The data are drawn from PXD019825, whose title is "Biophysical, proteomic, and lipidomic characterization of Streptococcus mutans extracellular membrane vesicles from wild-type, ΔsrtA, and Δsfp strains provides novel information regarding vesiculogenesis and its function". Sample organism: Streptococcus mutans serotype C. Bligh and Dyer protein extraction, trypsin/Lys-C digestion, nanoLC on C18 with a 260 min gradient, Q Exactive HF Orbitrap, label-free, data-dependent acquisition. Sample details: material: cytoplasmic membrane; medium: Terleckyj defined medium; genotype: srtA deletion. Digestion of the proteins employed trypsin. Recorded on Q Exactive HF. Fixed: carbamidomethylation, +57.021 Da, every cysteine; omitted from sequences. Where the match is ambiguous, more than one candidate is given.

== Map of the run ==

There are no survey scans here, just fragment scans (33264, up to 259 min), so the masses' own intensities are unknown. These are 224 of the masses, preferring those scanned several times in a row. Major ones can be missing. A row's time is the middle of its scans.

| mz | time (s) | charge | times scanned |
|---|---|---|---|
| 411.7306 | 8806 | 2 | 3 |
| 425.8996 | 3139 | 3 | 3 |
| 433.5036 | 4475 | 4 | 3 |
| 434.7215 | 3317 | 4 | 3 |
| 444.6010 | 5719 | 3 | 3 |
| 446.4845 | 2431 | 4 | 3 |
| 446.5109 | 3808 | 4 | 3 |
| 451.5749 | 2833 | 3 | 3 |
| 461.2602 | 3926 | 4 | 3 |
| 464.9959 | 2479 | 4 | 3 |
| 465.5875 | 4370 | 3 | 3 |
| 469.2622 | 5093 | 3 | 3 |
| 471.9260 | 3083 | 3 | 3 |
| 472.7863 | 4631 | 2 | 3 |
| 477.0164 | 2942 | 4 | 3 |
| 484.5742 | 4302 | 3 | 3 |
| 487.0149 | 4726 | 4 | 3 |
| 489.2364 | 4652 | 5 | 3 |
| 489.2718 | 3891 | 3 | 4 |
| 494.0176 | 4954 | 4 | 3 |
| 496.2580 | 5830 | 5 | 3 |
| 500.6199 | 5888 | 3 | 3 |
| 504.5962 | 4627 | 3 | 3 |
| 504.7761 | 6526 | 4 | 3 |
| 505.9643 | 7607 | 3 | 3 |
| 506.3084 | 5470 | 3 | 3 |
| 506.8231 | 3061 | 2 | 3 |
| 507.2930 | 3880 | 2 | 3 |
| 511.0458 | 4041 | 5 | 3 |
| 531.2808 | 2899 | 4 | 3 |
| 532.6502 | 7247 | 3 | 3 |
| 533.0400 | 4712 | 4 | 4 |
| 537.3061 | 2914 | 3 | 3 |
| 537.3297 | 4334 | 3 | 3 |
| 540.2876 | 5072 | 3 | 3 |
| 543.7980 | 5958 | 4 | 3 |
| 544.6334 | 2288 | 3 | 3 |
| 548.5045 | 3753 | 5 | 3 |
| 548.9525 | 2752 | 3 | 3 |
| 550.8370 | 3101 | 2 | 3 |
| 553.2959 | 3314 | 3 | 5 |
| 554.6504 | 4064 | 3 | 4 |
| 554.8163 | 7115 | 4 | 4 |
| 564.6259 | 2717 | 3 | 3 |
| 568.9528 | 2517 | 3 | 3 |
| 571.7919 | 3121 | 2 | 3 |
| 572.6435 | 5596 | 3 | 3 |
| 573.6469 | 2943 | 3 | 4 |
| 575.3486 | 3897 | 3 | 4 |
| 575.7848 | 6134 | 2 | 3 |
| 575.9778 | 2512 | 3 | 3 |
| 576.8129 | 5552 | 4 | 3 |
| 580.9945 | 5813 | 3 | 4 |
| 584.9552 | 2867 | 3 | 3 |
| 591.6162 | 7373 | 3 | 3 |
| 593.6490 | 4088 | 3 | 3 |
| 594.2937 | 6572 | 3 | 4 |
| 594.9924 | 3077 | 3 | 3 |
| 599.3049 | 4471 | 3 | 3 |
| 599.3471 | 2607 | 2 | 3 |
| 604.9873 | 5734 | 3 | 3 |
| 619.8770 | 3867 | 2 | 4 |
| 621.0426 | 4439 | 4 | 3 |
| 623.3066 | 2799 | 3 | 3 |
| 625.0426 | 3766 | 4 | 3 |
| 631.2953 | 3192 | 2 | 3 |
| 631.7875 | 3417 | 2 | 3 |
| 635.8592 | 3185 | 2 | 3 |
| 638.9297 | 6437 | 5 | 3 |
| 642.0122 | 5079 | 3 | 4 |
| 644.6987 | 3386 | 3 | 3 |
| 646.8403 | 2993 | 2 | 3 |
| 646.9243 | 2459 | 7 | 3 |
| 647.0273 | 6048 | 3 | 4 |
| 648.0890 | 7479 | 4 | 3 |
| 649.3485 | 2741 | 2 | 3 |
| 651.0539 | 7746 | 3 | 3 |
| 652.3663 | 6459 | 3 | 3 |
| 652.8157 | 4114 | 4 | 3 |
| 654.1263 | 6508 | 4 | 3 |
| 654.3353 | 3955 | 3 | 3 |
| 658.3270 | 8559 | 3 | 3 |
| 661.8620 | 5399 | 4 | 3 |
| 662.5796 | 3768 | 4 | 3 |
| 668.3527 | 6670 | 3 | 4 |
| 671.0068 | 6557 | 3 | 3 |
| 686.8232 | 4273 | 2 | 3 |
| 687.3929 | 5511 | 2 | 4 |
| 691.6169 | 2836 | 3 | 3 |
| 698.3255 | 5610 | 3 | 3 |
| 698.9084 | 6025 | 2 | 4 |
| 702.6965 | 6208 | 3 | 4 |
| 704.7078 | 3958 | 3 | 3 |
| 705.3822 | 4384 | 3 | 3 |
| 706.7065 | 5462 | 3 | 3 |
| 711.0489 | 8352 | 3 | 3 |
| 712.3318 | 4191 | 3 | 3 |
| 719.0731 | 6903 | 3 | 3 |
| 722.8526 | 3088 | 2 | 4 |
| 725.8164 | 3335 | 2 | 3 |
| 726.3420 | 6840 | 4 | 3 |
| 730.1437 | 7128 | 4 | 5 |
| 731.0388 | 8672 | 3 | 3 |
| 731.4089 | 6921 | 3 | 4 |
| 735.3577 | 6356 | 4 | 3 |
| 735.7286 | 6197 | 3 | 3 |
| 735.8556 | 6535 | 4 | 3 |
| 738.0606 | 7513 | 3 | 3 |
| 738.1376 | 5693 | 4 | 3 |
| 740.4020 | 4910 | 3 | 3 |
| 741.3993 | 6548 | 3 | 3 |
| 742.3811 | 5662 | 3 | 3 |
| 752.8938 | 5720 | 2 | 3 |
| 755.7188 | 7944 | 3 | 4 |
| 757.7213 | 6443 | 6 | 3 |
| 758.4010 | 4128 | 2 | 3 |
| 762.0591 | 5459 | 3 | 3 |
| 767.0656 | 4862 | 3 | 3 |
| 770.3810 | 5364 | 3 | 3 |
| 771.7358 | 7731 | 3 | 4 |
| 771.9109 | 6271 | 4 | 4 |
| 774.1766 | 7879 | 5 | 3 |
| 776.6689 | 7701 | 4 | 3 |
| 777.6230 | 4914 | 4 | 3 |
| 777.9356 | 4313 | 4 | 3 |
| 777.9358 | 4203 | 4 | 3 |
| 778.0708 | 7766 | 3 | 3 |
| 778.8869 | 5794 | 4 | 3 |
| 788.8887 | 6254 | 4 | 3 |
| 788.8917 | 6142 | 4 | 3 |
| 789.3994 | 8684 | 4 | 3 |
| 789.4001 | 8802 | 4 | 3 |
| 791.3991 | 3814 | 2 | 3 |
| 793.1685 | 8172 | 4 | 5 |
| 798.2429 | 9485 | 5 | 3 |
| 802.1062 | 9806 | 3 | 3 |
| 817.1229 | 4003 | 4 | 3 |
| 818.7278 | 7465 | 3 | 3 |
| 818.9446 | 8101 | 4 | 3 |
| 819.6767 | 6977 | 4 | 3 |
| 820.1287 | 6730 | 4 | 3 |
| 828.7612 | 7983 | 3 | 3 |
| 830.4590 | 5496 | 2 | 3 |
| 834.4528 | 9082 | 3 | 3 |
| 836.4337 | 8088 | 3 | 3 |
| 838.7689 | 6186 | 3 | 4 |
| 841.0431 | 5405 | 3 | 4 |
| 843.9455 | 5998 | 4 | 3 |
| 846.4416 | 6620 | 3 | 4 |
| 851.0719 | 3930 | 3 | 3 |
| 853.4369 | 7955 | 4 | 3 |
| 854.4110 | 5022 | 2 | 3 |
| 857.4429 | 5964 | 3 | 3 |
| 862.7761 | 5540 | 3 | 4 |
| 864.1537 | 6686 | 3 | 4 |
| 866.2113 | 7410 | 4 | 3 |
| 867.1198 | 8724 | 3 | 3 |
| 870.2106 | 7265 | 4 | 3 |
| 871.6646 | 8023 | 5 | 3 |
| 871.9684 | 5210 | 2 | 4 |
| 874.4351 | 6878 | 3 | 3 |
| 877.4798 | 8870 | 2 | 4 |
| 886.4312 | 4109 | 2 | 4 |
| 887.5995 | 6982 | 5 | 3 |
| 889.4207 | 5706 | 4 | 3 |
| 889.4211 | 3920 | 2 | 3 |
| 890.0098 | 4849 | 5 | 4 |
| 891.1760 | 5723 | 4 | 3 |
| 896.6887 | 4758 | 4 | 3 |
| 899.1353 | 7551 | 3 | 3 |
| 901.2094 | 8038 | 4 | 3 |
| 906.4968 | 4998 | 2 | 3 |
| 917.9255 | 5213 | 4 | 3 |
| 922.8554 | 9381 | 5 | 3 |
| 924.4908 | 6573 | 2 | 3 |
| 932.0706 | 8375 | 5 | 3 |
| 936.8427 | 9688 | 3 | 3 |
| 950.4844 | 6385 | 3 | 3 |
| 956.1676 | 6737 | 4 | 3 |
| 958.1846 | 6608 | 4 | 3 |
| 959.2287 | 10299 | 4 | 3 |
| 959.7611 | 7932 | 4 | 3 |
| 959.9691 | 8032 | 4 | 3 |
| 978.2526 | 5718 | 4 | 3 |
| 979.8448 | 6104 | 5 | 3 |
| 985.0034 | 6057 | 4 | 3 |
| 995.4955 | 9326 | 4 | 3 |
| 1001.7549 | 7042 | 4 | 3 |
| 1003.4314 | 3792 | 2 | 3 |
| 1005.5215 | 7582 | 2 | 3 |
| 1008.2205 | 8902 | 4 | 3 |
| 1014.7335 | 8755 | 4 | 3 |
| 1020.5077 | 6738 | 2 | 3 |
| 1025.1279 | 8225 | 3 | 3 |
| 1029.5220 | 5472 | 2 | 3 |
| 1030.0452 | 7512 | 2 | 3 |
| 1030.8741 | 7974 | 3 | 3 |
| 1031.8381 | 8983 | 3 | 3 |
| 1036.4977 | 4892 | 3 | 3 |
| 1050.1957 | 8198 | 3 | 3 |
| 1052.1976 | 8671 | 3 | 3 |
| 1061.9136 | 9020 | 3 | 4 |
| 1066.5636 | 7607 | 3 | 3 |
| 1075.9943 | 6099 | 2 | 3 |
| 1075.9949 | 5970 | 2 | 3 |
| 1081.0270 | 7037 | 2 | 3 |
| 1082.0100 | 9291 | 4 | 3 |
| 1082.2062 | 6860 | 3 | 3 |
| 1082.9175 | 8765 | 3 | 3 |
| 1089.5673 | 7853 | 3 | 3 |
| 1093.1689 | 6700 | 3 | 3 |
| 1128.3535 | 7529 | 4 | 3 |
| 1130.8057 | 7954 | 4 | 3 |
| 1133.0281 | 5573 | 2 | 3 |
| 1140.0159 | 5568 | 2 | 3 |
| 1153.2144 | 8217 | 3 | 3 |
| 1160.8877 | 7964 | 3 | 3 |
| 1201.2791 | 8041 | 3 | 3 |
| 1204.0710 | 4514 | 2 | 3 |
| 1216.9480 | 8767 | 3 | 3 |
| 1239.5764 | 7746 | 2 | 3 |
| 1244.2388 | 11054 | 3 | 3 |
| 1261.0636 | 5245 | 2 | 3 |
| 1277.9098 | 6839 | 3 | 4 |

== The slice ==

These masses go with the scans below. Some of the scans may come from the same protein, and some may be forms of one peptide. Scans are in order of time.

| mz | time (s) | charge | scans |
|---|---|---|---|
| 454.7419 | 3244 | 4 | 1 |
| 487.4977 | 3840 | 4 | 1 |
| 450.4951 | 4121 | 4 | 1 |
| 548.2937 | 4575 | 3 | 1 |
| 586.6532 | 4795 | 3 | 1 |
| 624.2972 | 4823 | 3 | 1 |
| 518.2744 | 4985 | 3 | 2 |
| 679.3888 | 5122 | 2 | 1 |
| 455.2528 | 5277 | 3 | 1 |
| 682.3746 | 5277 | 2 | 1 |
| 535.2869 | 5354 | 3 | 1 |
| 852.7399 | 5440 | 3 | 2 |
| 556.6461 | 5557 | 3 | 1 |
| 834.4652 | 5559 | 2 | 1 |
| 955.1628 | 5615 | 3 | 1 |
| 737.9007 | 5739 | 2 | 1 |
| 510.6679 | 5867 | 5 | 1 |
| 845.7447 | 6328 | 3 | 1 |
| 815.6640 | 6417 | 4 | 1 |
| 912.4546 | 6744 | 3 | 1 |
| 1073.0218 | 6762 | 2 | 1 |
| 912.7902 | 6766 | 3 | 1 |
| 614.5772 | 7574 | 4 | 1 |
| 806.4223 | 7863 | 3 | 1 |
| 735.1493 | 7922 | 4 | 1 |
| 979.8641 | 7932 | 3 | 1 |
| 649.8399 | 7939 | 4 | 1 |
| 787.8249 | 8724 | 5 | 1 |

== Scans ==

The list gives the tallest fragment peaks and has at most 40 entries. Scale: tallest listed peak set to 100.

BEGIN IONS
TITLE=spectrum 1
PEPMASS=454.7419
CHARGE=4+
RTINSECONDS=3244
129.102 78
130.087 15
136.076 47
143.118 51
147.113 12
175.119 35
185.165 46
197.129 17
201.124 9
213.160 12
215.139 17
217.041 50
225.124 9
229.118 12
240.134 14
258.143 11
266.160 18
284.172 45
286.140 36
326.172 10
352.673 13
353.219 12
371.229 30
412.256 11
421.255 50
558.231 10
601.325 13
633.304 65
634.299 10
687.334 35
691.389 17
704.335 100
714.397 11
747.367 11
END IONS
Assignments: [(147.113, "y1"), (284.172, "y2"), (633.304, "y5"), (704.335, "y6"), (352.673, "y6++"), (371.229, "b3"), (714.397, "b6"), (129.102, "y1-H2O"), (130.087, "y1-NH3"), (266.160, "y2-H2O"), (353.219, "b3-H2O"), (286.140, "int LDG"), (136.076, "imm. Y")]
Sequence: IKEITELDGIAGYEHK
ID confidence: fairly high
Other contenders: none
Protein: Glutamyl aminopeptidase (pepA, A0AAX1K2Q9)

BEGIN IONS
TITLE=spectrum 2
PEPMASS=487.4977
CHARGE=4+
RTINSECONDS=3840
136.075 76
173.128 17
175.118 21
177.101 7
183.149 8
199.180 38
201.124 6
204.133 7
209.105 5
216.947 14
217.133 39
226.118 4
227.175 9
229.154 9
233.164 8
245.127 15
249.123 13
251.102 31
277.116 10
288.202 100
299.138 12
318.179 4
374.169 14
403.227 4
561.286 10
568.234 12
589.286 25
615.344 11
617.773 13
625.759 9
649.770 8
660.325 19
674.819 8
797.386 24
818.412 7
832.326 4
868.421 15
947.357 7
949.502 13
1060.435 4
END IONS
Assignments: [(175.118, "y1"), (288.202, "y2"), (403.227, "y3"), (589.286, "y5"), (660.325, "y6"), (797.386, "y7"), (868.421, "y8"), (617.773, "y11++"), (227.175, "b2"), (199.180, "a2"), (217.133, "int PF-CO"), (245.127, "int PF"), (249.123, "int FE-CO"), (277.116, "int FE"), (374.169, "int PFE")]
Sequence: LLPFELDNHAHAGEDIR
ID confidence: high
Other contenders: none
Protein: Aspartate--tRNA(Asp/Asn) ligase (aspS1, Q8DSG3)

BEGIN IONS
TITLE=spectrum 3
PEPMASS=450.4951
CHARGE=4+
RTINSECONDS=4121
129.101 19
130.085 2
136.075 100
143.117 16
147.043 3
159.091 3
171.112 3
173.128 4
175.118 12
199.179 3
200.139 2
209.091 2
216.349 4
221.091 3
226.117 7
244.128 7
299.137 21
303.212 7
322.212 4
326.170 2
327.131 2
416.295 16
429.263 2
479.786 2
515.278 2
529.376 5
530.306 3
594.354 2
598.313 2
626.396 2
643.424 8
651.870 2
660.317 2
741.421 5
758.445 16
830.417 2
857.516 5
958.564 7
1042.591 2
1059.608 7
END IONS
Assignments: [(175.118, "y1"), (303.212, "y2"), (416.295, "y3"), (529.376, "y4"), (643.424, "y5"), (322.212, "y5++"), (758.445, "y6"), (857.516, "y7"), (429.263, "y7++"), (958.564, "y8"), (479.786, "y8++"), (1059.608, "y9"), (530.306, "y9++"), (594.354, "y10++"), (651.870, "y11++"), (327.131, "b2"), (200.139, "y3-NH3++"), (626.396, "y5-NH3"), (741.421, "y6-NH3"), (1042.591, "y9-NH3"), (299.137, "a2"), (143.117, "int GI-CO"), (171.112, "int GI"), (221.091, "int YG"), (244.128, "int DK"), (136.075, "imm. Y")]
Sequence: YYGIDKTTVDNLLKR
ID confidence: fairly high
Other contenders: none
Protein: ABC transporter, ATP-binding protein (SMU_370, Q8DVU5)

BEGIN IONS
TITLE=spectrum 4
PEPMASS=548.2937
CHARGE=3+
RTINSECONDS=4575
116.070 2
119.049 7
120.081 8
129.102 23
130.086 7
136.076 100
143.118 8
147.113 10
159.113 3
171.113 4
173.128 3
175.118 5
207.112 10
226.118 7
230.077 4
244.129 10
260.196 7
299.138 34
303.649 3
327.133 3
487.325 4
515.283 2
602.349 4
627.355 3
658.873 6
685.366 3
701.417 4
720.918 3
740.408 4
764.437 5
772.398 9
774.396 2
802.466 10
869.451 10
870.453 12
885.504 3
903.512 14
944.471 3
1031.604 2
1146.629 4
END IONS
Compared with scan 3, the neutral mass is about 156.09 Da lighter. The peaks in common include that scan's b2. Moved by the same mass: that scan's y3 to 260.196 (y2 here), y5 to 487.325 (y4 here), y6 to 602.349 (y5 here), y7 to 701.417 (y6 here), y8 to 802.466 (y7 here).
Assignments: [(147.113, "y1"), (260.196, "y2"), (487.325, "y4"), (602.349, "y5"), (701.417, "y6"), (802.466, "y7"), (903.512, "y8"), (1031.604, "y9"), (1146.629, "y10"), (658.873, "y12++"), (740.408, "y13++"), (327.133, "b2"), (129.102, "y1-H2O"), (130.086, "y1-NH3"), (885.504, "y8-H2O"), (299.138, "a2"), (143.118, "int GI-CO"), (171.113, "int GI"), (230.077, "int DN"), (244.129, "int DK"), (136.076, "imm. Y")]
Sequence: YYGIDKTTVDNLLK
ID confidence: high
Other contenders: none
Protein: ABC transporter, ATP-binding protein (SMU_370, Q8DVU5)

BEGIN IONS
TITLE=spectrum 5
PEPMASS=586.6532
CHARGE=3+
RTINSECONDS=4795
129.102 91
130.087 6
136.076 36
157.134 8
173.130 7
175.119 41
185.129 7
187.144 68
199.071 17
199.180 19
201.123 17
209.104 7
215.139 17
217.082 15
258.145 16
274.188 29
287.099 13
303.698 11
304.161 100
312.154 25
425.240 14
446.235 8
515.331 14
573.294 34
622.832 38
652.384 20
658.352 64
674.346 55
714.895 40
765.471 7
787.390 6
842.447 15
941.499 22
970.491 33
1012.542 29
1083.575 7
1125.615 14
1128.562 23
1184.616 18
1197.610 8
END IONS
Assignments: [(175.119, "y1"), (304.161, "y2"), (573.294, "y10++"), (622.832, "y11++"), (658.352, "y12++"), (714.895, "y13++"), (217.082, "b2"), (970.491, "y8-NH3"), (1128.562, "y10-NH3"), (199.071, "b2-H2O"), (312.154, "b3-H2O"), (425.240, "b4-H2O"), (157.134, "int LA-CO"), (173.130, "int SI-CO"), (185.129, "int LA"), (201.123, "int SI"), (258.145, "int VTG")]
Sequence: ESILAVTGEIVARDER
ID confidence: fairly high
Other contenders: none
Protein: Aspartate--tRNA(Asp/Asn) ligase (aspS1, Q8DSG3)

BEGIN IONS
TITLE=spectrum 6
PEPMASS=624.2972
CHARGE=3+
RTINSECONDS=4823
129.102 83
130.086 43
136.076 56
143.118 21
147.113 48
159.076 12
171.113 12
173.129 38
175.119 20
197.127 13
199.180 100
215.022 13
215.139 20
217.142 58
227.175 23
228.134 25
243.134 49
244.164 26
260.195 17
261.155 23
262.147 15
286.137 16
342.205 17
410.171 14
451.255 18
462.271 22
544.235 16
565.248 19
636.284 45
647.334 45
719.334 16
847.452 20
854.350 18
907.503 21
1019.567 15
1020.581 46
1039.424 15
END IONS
Assignments: [(147.113, "y1"), (565.248, "y5"), (636.284, "y6"), (854.350, "y8"), (1039.424, "y10"), (227.175, "b2"), (342.205, "b3"), (129.102, "y1-H2O"), (130.086, "y1-NH3"), (199.180, "a2")]
Sequence: ILDFTELGQAM(+15.99)ASDSEK
ID confidence: fairly high
Other contenders: none
Protein: ABC transporter, ATP-binding protein (SMU_370, Q8DVU5)

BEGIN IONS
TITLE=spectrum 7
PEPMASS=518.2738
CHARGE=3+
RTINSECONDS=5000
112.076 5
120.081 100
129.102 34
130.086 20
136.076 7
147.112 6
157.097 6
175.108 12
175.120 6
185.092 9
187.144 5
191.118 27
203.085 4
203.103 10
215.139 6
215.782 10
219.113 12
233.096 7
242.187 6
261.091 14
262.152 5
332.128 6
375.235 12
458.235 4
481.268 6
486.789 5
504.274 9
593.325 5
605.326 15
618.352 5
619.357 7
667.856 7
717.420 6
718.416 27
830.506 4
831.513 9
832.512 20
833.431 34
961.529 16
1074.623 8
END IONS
Assignments: [(175.120, "y1"), (262.152, "y2"), (375.235, "y3"), (504.274, "y4"), (605.326, "y5"), (718.416, "y6"), (833.431, "y7"), (961.529, "y8"), (481.268, "y8++"), (1074.623, "y9"), (667.856, "y11++"), (219.113, "b2"), (593.325, "y10-H2O++"), (191.118, "a2"), (187.144, "int LT-CO"), (203.085, "int AM"), (215.139, "int LT"), (233.096, "int ME-CO"), (242.187, "int LK"), (261.091, "int ME"), (332.128, "int AME"), (120.081, "imm. F")]
Sequence: FAMELKDLTELSR
ID confidence: high
Other contenders: none
Protein: Aspartate--tRNA(Asp/Asn) ligase (aspS1, Q8DSG3)

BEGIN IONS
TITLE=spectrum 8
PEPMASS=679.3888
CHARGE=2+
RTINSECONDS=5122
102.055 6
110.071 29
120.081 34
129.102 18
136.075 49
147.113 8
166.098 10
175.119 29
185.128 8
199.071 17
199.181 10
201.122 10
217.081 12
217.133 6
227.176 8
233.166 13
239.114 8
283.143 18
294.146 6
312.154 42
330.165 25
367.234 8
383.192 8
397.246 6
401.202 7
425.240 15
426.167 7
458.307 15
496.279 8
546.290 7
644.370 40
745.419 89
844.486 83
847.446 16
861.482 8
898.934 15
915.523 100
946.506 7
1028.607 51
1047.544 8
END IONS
Assignments: [(175.119, "y1"), (458.307, "y4"), (644.370, "y6"), (745.419, "y7"), (844.486, "y8"), (915.523, "y9"), (1028.607, "y10"), (217.081, "b2"), (330.165, "b3"), (199.071, "b2-H2O"), (312.154, "b3-H2O"), (425.240, "b4-H2O"), (496.279, "b5-H2O"), (102.055, "a1"), (185.128, "int LA"), (199.181, "int IL-CO"), (201.122, "int SI"), (227.176, "int IL"), (401.202, "int TGEI")]
Sequence: ESILAVTGEIVAR
ID confidence: high
Other contenders: none
Protein: Aspartate--tRNA(Asp/Asn) ligase (aspS1, Q8DSG3)

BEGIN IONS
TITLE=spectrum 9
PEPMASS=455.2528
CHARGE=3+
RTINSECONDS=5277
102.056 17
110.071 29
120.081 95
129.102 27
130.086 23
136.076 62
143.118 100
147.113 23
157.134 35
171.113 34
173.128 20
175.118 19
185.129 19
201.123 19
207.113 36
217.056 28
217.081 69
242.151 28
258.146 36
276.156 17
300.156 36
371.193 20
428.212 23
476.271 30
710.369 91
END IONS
Assignments: [(147.113, "y1"), (276.156, "y2"), (476.271, "y4"), (710.369, "y6"), (171.113, "b2"), (242.151, "b3"), (129.102, "y1-H2O"), (130.086, "y1-NH3"), (258.146, "y2-H2O"), (143.118, "a2"), (157.134, "int AL-CO"), (173.128, "int IS-CO"), (185.129, "int AL"), (201.123, "int IS"), (300.156, "int ALD"), (371.193, "int ALDA"), (102.056, "imm. E"), (120.081, "imm. F")]
Sequence: AVALDAISFSIEK
ID confidence: high
Other contenders: none
Protein: ABC transporter, ATP-binding protein (SMU_370, Q8DVU5)

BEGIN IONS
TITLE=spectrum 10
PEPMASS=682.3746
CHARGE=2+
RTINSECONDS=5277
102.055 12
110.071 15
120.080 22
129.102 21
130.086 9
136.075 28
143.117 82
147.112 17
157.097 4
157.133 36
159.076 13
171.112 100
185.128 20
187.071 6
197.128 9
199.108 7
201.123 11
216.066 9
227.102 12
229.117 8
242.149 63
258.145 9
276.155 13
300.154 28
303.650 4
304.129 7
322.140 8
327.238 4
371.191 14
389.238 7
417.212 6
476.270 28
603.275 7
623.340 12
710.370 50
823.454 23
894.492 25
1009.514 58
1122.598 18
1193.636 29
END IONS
Same neutral mass as scan 9, at another charge and at about the same time. The peaks in common include that scan's b2, b3, y1, y2, y4 and y6.
Assignments: [(147.112, "y1"), (276.155, "y2"), (389.238, "y3"), (476.270, "y4"), (623.340, "y5"), (710.370, "y6"), (823.454, "y7"), (894.492, "y8"), (1009.514, "y9"), (1122.598, "y10"), (1193.636, "y11"), (171.112, "b2"), (242.149, "b3"), (129.102, "y1-H2O"), (130.086, "y1-NH3"), (258.145, "y2-H2O"), (143.117, "a2"), (157.133, "int AL-CO"), (159.076, "int DA-CO"), (185.128, "int AL"), (187.071, "int DA"), (201.123, "int IS"), (229.117, "int LD"), (300.154, "int ALD"), (304.129, "int SFS-H2O"), (322.140, "int SFS"), (371.191, "int ALDA"), (102.055, "imm. E"), (120.080, "imm. F")]
Sequence: AVALDAISFSIEK
ID confidence: high
Other contenders: none
Protein: ABC transporter, ATP-binding protein (SMU_370, Q8DVU5)

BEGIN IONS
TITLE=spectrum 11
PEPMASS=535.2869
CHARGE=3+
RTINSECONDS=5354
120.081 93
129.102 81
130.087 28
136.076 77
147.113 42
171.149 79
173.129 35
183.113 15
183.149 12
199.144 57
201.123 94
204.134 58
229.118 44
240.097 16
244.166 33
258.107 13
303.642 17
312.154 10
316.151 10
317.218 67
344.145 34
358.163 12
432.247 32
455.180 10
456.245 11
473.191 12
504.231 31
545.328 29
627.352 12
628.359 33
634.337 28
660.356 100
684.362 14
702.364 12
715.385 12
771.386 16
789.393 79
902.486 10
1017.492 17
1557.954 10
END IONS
Assignments: [(147.113, "y1"), (204.134, "y2"), (317.218, "y3"), (432.247, "y4"), (545.328, "y5"), (660.356, "y6"), (789.393, "y7"), (902.486, "y8"), (1017.492, "y9"), (199.144, "b2"), (702.364, "b7"), (129.102, "y1-H2O"), (130.087, "y1-NH3"), (771.386, "y7-H2O"), (456.245, "b5-H2O"), (684.362, "b7-H2O"), (171.149, "a2"), (173.129, "int VT-CO"), (183.113, "int VT-H2O"), (201.123, "int VT"), (229.118, "int LD"), (316.151, "int SLD"), (344.145, "int DLD"), (358.163, "int DLE"), (473.191, "int DLED")]
Sequence: VVTSSLDLEDLDLGK
ID confidence: high
Other contenders: none
Protein: N5-carboxyaminoimidazole ribonucleotide synthase (purK, Q8DWJ4)

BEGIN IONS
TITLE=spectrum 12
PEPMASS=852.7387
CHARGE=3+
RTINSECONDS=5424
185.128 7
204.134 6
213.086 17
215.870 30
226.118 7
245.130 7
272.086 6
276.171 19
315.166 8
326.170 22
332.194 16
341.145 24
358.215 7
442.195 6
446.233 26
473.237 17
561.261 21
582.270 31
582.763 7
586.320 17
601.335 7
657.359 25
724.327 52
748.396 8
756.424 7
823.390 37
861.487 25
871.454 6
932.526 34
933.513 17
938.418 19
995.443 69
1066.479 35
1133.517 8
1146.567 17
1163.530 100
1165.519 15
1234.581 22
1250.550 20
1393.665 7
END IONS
Assignments: [(204.134, "y2"), (332.194, "y3"), (446.233, "y4"), (561.261, "y5"), (724.327, "y6"), (823.390, "y7"), (938.418, "y8"), (995.443, "y9"), (1066.479, "y10"), (1163.530, "y11"), (582.270, "y11++"), (1250.550, "y12"), (276.171, "b2"), (601.335, "b5"), (748.396, "b6"), (861.487, "b7"), (932.526, "b8"), (1393.665, "b12"), (315.166, "y3-NH3"), (185.128, "int LA"), (213.086, "int PD"), (226.118, "int PAG"), (326.170, "int PDI"), (341.145, "int PAGD"), (473.237, "int PDIF"), (586.320, "int PDIFL"), (657.359, "int PDIFLA")]
Sequence: FKPDIFLAVDCSPAGDVYDNQGK
ID confidence: high
Other contenders: none
Protein: Glutamyl aminopeptidase (pepA, A0AAX1K2Q9)

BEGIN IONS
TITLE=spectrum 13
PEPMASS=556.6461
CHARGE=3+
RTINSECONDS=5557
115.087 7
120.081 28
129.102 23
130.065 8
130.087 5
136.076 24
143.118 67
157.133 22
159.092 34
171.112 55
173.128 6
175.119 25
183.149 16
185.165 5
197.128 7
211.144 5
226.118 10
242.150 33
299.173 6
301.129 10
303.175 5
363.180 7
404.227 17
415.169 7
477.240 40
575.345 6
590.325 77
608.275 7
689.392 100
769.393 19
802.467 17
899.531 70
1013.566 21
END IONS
Assignments: [(175.119, "y1"), (303.175, "y2"), (477.240, "y4"), (590.325, "y5"), (689.392, "y6"), (802.467, "y7"), (899.531, "y8"), (1013.566, "y9"), (171.112, "b2"), (242.150, "b3"), (769.393, "b8"), (143.118, "a2"), (183.149, "int PL-CO"), (211.144, "int PL"), (299.173, "int AIGG"), (301.129, "int WN"), (415.169, "int GGWN"), (159.092, "imm. W")]
Sequence: AVAIGGWNPLVISSQR
ID confidence: high
Other contenders: none
Protein: Glutamyl aminopeptidase (pepA, A0AAX1K2Q9)

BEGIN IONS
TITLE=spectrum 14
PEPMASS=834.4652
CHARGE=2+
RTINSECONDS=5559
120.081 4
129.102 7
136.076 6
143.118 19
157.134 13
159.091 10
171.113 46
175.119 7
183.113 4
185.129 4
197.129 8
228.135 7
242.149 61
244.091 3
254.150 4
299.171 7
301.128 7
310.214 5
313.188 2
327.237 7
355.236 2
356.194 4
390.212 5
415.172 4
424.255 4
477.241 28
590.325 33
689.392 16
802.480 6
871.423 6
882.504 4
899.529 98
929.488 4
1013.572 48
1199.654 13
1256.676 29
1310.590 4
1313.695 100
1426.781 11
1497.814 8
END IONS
Same neutral mass as scan 13, in a different charge state and at about the same time. Recurring here: scan 13's b3, y1, y4, y5, y6, y7, y8 and y9.
Assignments: [(175.119, "y1"), (390.212, "y3"), (477.241, "y4"), (590.325, "y5"), (689.392, "y6"), (802.480, "y7"), (899.529, "y8"), (1013.572, "y9"), (1199.654, "y10"), (1256.676, "y11"), (1313.695, "y12"), (1426.781, "y13"), (1497.814, "y14"), (171.113, "b2"), (242.149, "b3"), (355.236, "b4"), (882.504, "y8-NH3"), (143.118, "a2"), (327.237, "a4"), (157.134, "int AI-CO"), (185.129, "int AI"), (228.135, "int IGG"), (299.171, "int AIGG"), (301.128, "int WN"), (310.214, "int PLV"), (415.172, "int GGWN"), (424.255, "int NPLV"), (159.091, "imm. W")]
Sequence: AVAIGGWNPLVISSQR
ID confidence: high
Other contenders: none
Protein: Glutamyl aminopeptidase (pepA, A0AAX1K2Q9)

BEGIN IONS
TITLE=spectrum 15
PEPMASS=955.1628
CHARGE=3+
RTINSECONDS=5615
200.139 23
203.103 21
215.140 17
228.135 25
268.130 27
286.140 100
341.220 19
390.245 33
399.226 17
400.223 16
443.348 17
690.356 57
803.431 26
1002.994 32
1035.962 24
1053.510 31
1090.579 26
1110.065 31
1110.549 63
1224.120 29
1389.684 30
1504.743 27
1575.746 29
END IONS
Assignments: [(390.245, "y3"), (690.356, "y6"), (803.431, "y7"), (1090.579, "y10"), (1389.684, "y13"), (1504.743, "y14"), (1575.746, "y15"), (1002.994, "y19++"), (1053.510, "y20++"), (1110.065, "y21++"), (203.103, "b2"), (286.140, "b3-H2O"), (399.226, "b4-H2O"), (200.139, "int IN-CO"), (215.140, "int TI"), (228.135, "int IN"), (341.220, "int INI")]
Sequence: TTTINILTGQLMADNGQSSILGQDSRK with an M+1 precursor
ID confidence: fairly high
Other contenders: TTTIN(+0.98)ILTGQLMADNGQSSILGQDSRK - very low
Protein: ABC transporter, ATP-binding protein (SMU_370, Q8DVU5)

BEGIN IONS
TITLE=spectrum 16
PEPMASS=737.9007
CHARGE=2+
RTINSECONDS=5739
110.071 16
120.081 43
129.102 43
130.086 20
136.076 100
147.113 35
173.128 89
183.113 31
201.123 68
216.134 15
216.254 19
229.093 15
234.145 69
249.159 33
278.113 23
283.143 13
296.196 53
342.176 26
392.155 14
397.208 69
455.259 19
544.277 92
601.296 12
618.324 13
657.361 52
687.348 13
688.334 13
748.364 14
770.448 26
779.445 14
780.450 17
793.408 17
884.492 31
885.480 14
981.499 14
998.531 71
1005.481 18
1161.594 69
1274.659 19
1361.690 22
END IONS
Assignments: [(147.113, "y1"), (234.145, "y2"), (397.208, "y3"), (544.277, "y4"), (657.361, "y5"), (770.448, "y6"), (884.492, "y7"), (998.531, "y8"), (1161.594, "y9"), (201.123, "b2"), (129.102, "y1-H2O"), (130.086, "y1-NH3"), (216.134, "y2-H2O"), (981.499, "y8-NH3"), (183.113, "b2-H2O"), (296.196, "b3-H2O"), (687.348, "b6-H2O"), (688.334, "b6-NH3"), (173.128, "a2"), (229.093, "int NN"), (278.113, "int YN"), (342.176, "int NNL"), (392.155, "int YNN"), (455.259, "int NNLL"), (120.081, "imm. F"), (136.076, "imm. Y")]
Sequence: ISLYNNLLFYSK
ID confidence: high
Other contenders: none
Protein: ABC transporter, ATP-binding protein (SMU_370, Q8DVU5)

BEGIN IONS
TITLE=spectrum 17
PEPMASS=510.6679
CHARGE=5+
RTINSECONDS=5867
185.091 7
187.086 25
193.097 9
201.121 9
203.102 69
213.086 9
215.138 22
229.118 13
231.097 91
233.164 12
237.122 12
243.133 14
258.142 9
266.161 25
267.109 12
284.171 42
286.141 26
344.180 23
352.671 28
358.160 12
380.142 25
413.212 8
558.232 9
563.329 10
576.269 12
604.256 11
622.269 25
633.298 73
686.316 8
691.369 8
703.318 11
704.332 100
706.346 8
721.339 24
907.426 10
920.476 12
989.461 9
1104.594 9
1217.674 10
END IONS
Against scan 1, this peptide measures about 733.36 Da heavier. Shared peaks include scan 1's y2, y5, y6 and y6++. Moved by the same mass: that scan's b3 to 1104.594 (b9 here).
Assignments: [(284.171, "y2"), (413.212, "y3"), (633.298, "y5"), (704.332, "y6"), (352.671, "y6++"), (989.461, "y9"), (231.097, "b2"), (344.180, "b3"), (1104.594, "b9"), (1217.674, "b10"), (266.161, "y2-H2O"), (213.086, "b2-H2O"), (203.102, "a2"), (201.121, "int LD-CO"), (215.138, "int IT"), (229.118, "int LD"), (243.133, "int EL"), (258.142, "int KE"), (267.109, "int EH"), (286.141, "int LDG"), (358.160, "int ELD")]
Sequence: TELFDKIKEITELDGIAGYEHK
ID confidence: fairly high
Other contenders: none
Protein: Glutamyl aminopeptidase (pepA, A0AAX1K2Q9)

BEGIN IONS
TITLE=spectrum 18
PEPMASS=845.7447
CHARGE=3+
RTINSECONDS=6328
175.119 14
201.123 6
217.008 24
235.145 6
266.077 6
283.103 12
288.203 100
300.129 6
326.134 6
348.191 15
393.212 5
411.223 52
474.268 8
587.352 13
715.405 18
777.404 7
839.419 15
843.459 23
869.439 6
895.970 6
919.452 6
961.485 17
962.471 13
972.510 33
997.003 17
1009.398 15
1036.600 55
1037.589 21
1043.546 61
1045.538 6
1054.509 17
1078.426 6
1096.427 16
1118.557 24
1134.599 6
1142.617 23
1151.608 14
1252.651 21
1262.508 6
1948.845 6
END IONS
Assignments: [(175.119, "y1"), (288.203, "y2"), (474.268, "y4"), (587.352, "y5"), (715.405, "y6"), (843.459, "y7"), (972.510, "y8"), (1043.546, "y9"), (1142.617, "y10"), (839.419, "y15++"), (895.970, "y16++"), (961.485, "y17++"), (997.003, "y18++"), (1054.509, "y19++"), (1118.557, "y21++"), (300.129, "b3"), (1009.398, "b10"), (1096.427, "b11"), (1948.845, "b19"), (283.103, "b3-NH3"), (1078.426, "b11-H2O"), (1262.508, "b13-H2O"), (201.123, "int SL")]
Sequence: NGQGADAMLESPSLVAEQQLADLR with a sodium ion in place of a proton (+21.982 Da); the site is not settled
ID confidence: fairly high
Other contenders: none
Protein: a variant or close relative of Aspartate--tRNA(Asp/Asn) ligase (aspS1, Q8DSG3)

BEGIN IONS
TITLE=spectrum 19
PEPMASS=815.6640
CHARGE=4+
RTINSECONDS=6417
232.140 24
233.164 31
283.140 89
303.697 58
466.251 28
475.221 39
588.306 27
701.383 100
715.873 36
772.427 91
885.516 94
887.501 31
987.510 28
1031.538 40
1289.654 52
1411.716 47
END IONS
Assignments: [(232.140, "y2"), (475.221, "y4"), (588.306, "y5"), (701.383, "y6"), (772.427, "y7"), (885.516, "y8"), (283.140, "b4-H2O")]
Sequence: AAGTAIFLTTHDMNEATLLCDKLALLNEGR
ID confidence: low
Other contenders: none
Protein: ABC transporter, ATP-binding protein (SMU_370, Q8DVU5), if the peptide is right

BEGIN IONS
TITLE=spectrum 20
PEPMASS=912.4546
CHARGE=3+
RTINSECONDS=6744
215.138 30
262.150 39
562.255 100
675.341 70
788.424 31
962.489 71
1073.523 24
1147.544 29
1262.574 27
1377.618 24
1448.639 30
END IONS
Assignments: [(262.150, "y2"), (562.255, "y5"), (675.341, "y6"), (788.424, "y7"), (962.489, "y9"), (1377.618, "y13"), (1448.639, "y14"), (1073.523, "y10-NH3"), (215.138, "int TI")]
Sequence: TTTINILTGQLMADN(+0.98)GQSSILGQDSR
ID confidence: medium
Other contenders: TTTINILTGQLMADNGQ(+0.98)SSILGQDSR - very low
Protein: ABC transporter, ATP-binding protein (SMU_370, Q8DVU5)

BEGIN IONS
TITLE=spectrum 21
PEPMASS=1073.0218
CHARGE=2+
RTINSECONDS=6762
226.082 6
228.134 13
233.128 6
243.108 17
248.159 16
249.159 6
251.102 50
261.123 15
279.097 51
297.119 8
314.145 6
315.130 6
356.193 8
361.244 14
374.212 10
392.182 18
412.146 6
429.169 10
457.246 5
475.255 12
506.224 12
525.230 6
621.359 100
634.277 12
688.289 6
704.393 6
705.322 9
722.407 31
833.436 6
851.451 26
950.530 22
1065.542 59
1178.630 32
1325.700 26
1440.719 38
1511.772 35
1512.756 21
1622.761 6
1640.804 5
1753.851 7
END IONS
Assignments: [(248.159, "y2"), (361.244, "y3"), (621.359, "y5"), (722.407, "y6"), (851.451, "y7"), (950.530, "y8"), (1065.542, "y9"), (1178.630, "y10"), (1325.700, "y11"), (1440.719, "y12"), (1511.772, "y13"), (1753.851, "y15"), (279.097, "b2"), (392.182, "b3"), (506.224, "b4"), (634.277, "b5"), (705.322, "b6"), (704.393, "y6-H2O"), (833.436, "y7-H2O"), (688.289, "b6-NH3"), (251.102, "a2"), (228.134, "int LN"), (233.128, "int PY-CO"), (243.108, "int NQ"), (261.123, "int PY"), (314.145, "int NQA"), (315.130, "int QAD"), (356.193, "int LNQ"), (475.255, "int FIDV")]
Sequence: DYLNQADFIDVETPYLTK
ID confidence: high
Other contenders: none
Protein: Aspartate--tRNA(Asp/Asn) ligase (aspS1, Q8DSG3)

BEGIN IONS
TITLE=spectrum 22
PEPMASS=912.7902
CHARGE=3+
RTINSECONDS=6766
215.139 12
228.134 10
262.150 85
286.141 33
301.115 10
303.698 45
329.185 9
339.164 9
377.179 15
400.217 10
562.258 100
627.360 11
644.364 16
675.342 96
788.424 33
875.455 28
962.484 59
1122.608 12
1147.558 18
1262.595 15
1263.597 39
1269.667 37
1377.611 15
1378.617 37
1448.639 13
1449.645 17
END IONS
Assignments: [(262.150, "y2"), (377.179, "y3"), (562.258, "y5"), (675.342, "y6"), (788.424, "y7"), (875.455, "y8"), (962.484, "y9"), (1147.558, "y11"), (1262.595, "y12"), (1377.611, "y13"), (1448.639, "y14"), (644.364, "b6"), (286.141, "b3-H2O"), (1269.667, "b12-H2O"), (215.139, "int TI"), (228.134, "int IN"), (301.115, "int N(+0.98)GQ"), (400.217, "int LTGQ"), (1263.597, "y12 M+1"), (1378.617, "y13 M+1"), (1449.645, "y14 M+1")]
Sequence: TTTINILTGQLMADN(+0.98)GQSSILGQDSR with an M+1 precursor
ID confidence: fairly high
Other contenders: none
Protein: ABC transporter, ATP-binding protein (SMU_370, Q8DVU5)

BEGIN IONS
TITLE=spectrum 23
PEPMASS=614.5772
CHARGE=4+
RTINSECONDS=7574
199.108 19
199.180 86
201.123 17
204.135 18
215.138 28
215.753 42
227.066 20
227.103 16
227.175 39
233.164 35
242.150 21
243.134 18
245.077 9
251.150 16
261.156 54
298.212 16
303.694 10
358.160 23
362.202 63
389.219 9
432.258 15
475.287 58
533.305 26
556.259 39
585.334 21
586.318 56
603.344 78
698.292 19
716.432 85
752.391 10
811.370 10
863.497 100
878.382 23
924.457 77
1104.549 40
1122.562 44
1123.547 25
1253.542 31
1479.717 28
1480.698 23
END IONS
Assignments: [(204.135, "y2"), (261.156, "y3"), (362.202, "y4"), (475.287, "y5"), (603.344, "y6"), (716.432, "y7"), (863.497, "y8"), (432.258, "y8++"), (227.175, "b2"), (298.212, "b3"), (924.457, "b8"), (1122.562, "b10"), (1479.717, "b13"), (585.334, "y6-H2O"), (586.318, "y6-NH3"), (1104.549, "b10-H2O"), (199.180, "a2"), (199.108, "int PT"), (215.138, "int TL"), (227.066, "int ED-H2O"), (227.103, "int EP"), (242.150, "int IQ"), (243.134, "int LE"), (245.077, "int ED"), (251.150, "int IH"), (358.160, "int LED"), (389.219, "int FIQ"), (556.259, "int PTLED")]
Sequence: IIAIHSCEPTLEDIFIQLTGGK
ID confidence: high
Other contenders: none
Protein: ABC transporter, ATP-binding protein (SMU_370, Q8DVU5)

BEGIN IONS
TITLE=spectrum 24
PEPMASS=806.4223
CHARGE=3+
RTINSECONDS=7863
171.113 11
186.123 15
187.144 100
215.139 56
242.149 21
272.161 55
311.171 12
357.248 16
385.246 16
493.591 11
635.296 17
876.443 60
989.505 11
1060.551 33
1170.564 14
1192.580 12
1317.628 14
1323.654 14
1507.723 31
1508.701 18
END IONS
Assignments: [(635.296, "y5"), (876.443, "y8"), (989.505, "y9"), (1060.551, "y10"), (1507.723, "y14"), (215.139, "b2"), (272.161, "b3"), (385.246, "b4"), (187.144, "a2"), (357.248, "a4"), (171.113, "int IG"), (242.149, "int QL")]
Sequence: TIGIIGGGQLGQMMAIAAVYMGHK
ID confidence: fairly high
Other contenders: none
Protein: N5-carboxyaminoimidazole ribonucleotide synthase (purK, Q8DWJ4)

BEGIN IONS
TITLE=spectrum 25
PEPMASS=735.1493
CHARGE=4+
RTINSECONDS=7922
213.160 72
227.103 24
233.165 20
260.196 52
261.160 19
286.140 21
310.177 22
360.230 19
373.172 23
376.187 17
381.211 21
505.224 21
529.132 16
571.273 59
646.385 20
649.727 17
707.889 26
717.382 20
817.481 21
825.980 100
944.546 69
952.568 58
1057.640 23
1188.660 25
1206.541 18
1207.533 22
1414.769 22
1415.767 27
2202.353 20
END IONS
Assignments: [(260.196, "y2"), (952.568, "y8"), (825.980, "y15++"), (213.160, "b2"), (360.230, "b3"), (717.382, "b6"), (286.140, "int PTS"), (373.172, "int SGLD"), (376.187, "int FLD"), (571.273, "int PTSGLD")]
Sequence: VLFLDEPTSGLDPATSQTIHSLILELK
ID confidence: low
Other contenders: none
Protein: ABC transporter, ATP-binding protein (SMU_370, Q8DVU5), if the peptide is right

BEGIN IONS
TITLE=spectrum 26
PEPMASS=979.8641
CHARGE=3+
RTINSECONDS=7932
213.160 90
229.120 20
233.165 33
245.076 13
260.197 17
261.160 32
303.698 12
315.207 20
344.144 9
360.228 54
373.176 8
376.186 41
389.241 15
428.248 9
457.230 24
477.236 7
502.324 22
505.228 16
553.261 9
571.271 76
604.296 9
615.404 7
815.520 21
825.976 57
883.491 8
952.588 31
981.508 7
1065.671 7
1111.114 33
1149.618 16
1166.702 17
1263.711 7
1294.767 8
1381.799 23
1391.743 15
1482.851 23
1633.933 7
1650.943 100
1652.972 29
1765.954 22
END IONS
Assignments: [(260.197, "y2"), (389.241, "y3"), (502.324, "y4"), (615.404, "y5"), (815.520, "y7"), (952.588, "y8"), (1065.671, "y9"), (1166.702, "y10"), (1294.767, "y11"), (1381.799, "y12"), (1482.851, "y13"), (1650.943, "y15"), (825.976, "y15++"), (1765.954, "y16"), (883.491, "y16++"), (1111.114, "y21++"), (213.160, "b2"), (360.228, "b3"), (1633.933, "y15-NH3"), (229.120, "int LD"), (233.165, "int LF-CO"), (245.076, "int DE"), (261.160, "int LF"), (376.186, "int FLD"), (505.228, "int FLDE"), (571.271, "int PTSGLD")]
Sequence: VLFLDEPTSGLDPATSQTIHSLILELK
ID confidence: high
Other contenders: none
Protein: ABC transporter, ATP-binding protein (SMU_370, Q8DVU5)

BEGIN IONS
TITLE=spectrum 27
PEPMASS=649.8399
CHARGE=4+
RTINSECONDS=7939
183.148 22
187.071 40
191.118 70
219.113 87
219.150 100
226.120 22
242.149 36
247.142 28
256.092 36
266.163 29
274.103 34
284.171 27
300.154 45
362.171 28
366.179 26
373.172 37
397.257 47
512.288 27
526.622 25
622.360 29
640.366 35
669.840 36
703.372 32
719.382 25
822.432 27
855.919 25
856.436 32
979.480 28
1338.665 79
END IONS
Assignments: [(284.171, "y2"), (397.257, "y3"), (512.288, "y4"), (1338.665, "y11"), (669.840, "y11++"), (719.382, "y12++"), (855.919, "y15++"), (187.071, "b2"), (300.154, "b3"), (640.366, "b6"), (266.163, "y2-H2O"), (622.360, "b6-H2O"), (242.149, "int AVA"), (256.092, "int DSA-H2O"), (274.103, "int DSA"), (362.171, "int FVD"), (366.179, "int LHD"), (373.172, "int VDSA")]
Sequence: EGLLQVFVDSAVADFDKLHDLHK
ID confidence: fairly high
Other contenders: none
Protein: Aspartate--tRNA(Asp/Asn) ligase (aspS1, Q8DSG3)

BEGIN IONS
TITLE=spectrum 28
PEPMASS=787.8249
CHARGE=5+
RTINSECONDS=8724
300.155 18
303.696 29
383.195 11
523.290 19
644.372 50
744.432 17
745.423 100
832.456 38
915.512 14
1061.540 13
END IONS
Compared with scan 8, the neutral mass is about 2577.33 Da heavier. Shared peaks include that scan's y6, y7 and y9.
Assignments: [(644.372, "y6"), (745.423, "y7"), (915.512, "y9"), (300.155, "b3"), (523.290, "b5-H2O")]
Sequence: EGLLQVFVDSAVADFDKLHDLHKESILAVTGEIVAR
ID confidence: low
Other contenders: none
Protein: Aspartate--tRNA(Asp/Asn) ligase (aspS1, Q8DSG3), if the peptide is right

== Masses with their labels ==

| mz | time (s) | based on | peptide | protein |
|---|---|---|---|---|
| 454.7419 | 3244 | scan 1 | IKEITELDGIAGYEHK | pepA |
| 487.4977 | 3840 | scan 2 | LLPFELDNHAHAGEDIR | aspS1 |
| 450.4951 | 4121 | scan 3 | YYGIDKTTVDNLLKR | ABC transporter, ATP-binding protein (Q8DVU5) |
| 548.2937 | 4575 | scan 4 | YYGIDKTTVDNLLK | ABC transporter, ATP-binding protein (Q8DVU5) |
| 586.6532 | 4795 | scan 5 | ESILAVTGEIVARDER | aspS1 |
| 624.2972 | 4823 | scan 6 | ILDFTELGQAM(+15.99)ASDSEK | ABC transporter, ATP-binding protein (Q8DVU5) |
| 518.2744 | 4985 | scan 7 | FAMELKDLTELSR | aspS1 |
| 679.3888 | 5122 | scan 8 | ESILAVTGEIVAR | aspS1 |
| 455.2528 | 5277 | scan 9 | AVALDAISFSIEK | ABC transporter, ATP-binding protein (Q8DVU5) |
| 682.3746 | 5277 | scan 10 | AVALDAISFSIEK | ABC transporter, ATP-binding protein (Q8DVU5) |
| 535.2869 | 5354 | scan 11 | VVTSSLDLEDLDLGK | purK |
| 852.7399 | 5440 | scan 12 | FKPDIFLAVDCSPAGDVYDNQGK | pepA |
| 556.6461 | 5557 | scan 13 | AVAIGGWNPLVISSQR | pepA |
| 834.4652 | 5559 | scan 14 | AVAIGGWNPLVISSQR | pepA |
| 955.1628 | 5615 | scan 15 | TTTINILTGQLMADNGQSSILGQDSRK with an M+1 precursor | ABC transporter, ATP-binding protein (Q8DVU5) |
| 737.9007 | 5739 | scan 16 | ISLYNNLLFYSK | ABC transporter, ATP-binding protein (Q8DVU5) |
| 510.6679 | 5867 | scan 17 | TELFDKIKEITELDGIAGYEHK | pepA |
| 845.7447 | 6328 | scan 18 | NGQGADAMLESPSLVAEQQLADLR with a sodium ion in place of a proton (+21.982 Da); the site is not settled | a variant or close relative of aspS1 |
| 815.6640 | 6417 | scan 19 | AAGTAIFLTTHDMNEATLLCDKLALLNEGR (uncertain) | ABC transporter, ATP-binding protein (Q8DVU5), if the peptide is right |
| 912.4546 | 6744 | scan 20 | TTTINILTGQLMADN(+0.98)GQSSILGQDSR (site uncertain) | ABC transporter, ATP-binding protein (Q8DVU5) |
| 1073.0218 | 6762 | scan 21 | DYLNQADFIDVETPYLTK | aspS1 |
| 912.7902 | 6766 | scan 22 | TTTINILTGQLMADN(+0.98)GQSSILGQDSR with an M+1 precursor | ABC transporter, ATP-binding protein (Q8DVU5) |
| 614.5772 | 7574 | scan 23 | IIAIHSCEPTLEDIFIQLTGGK | ABC transporter, ATP-binding protein (Q8DVU5) |
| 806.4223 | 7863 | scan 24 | TIGIIGGGQLGQMMAIAAVYMGHK | purK |
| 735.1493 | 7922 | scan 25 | VLFLDEPTSGLDPATSQTIHSLILELK (uncertain) | ABC transporter, ATP-binding protein (Q8DVU5), if the peptide is right |
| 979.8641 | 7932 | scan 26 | VLFLDEPTSGLDPATSQTIHSLILELK | ABC transporter, ATP-binding protein (Q8DVU5) |
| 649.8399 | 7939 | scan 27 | EGLLQVFVDSAVADFDKLHDLHK | aspS1 |
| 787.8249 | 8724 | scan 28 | EGLLQVFVDSAVADFDKLHDLHKESILAVTGEIVAR (uncertain) | aspS1, if the peptide is right |

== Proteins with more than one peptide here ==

- Scans 1, 12, 13, 14 and 17: 4 peptides of Glutamyl aminopeptidase (pepA, A0AAX1K2Q9). These scans cover residues 2-23, 85-100 and 228-250 of its 355 residues.
- Scans 2, 5, 7, 8, 18, 21 and 27: 7 peptides of Aspartate--tRNA(Asp/Asn) ligase (aspS1, Q8DSG3) or of its close relatives. Scan 28 may belong here too.
- Scans 3, 4, 6, 9, 10, 15, 16, 20, 22, 23 and 26: 9 peptides of ABC transporter, ATP-binding protein (SMU_370, Q8DVU5). These scans cover residues 18-30, 45-71, 93-119, 153-179 and 240-278 of its 281 residues. Scans 19 and 25 may belong here too.
- Scans 11 and 24: 2 peptides of N5-carboxyaminoimidazole ribonucleotide synthase (purK, Q8DWJ4). These scans cover residues 6-29 and 122-136 of its 363 residues.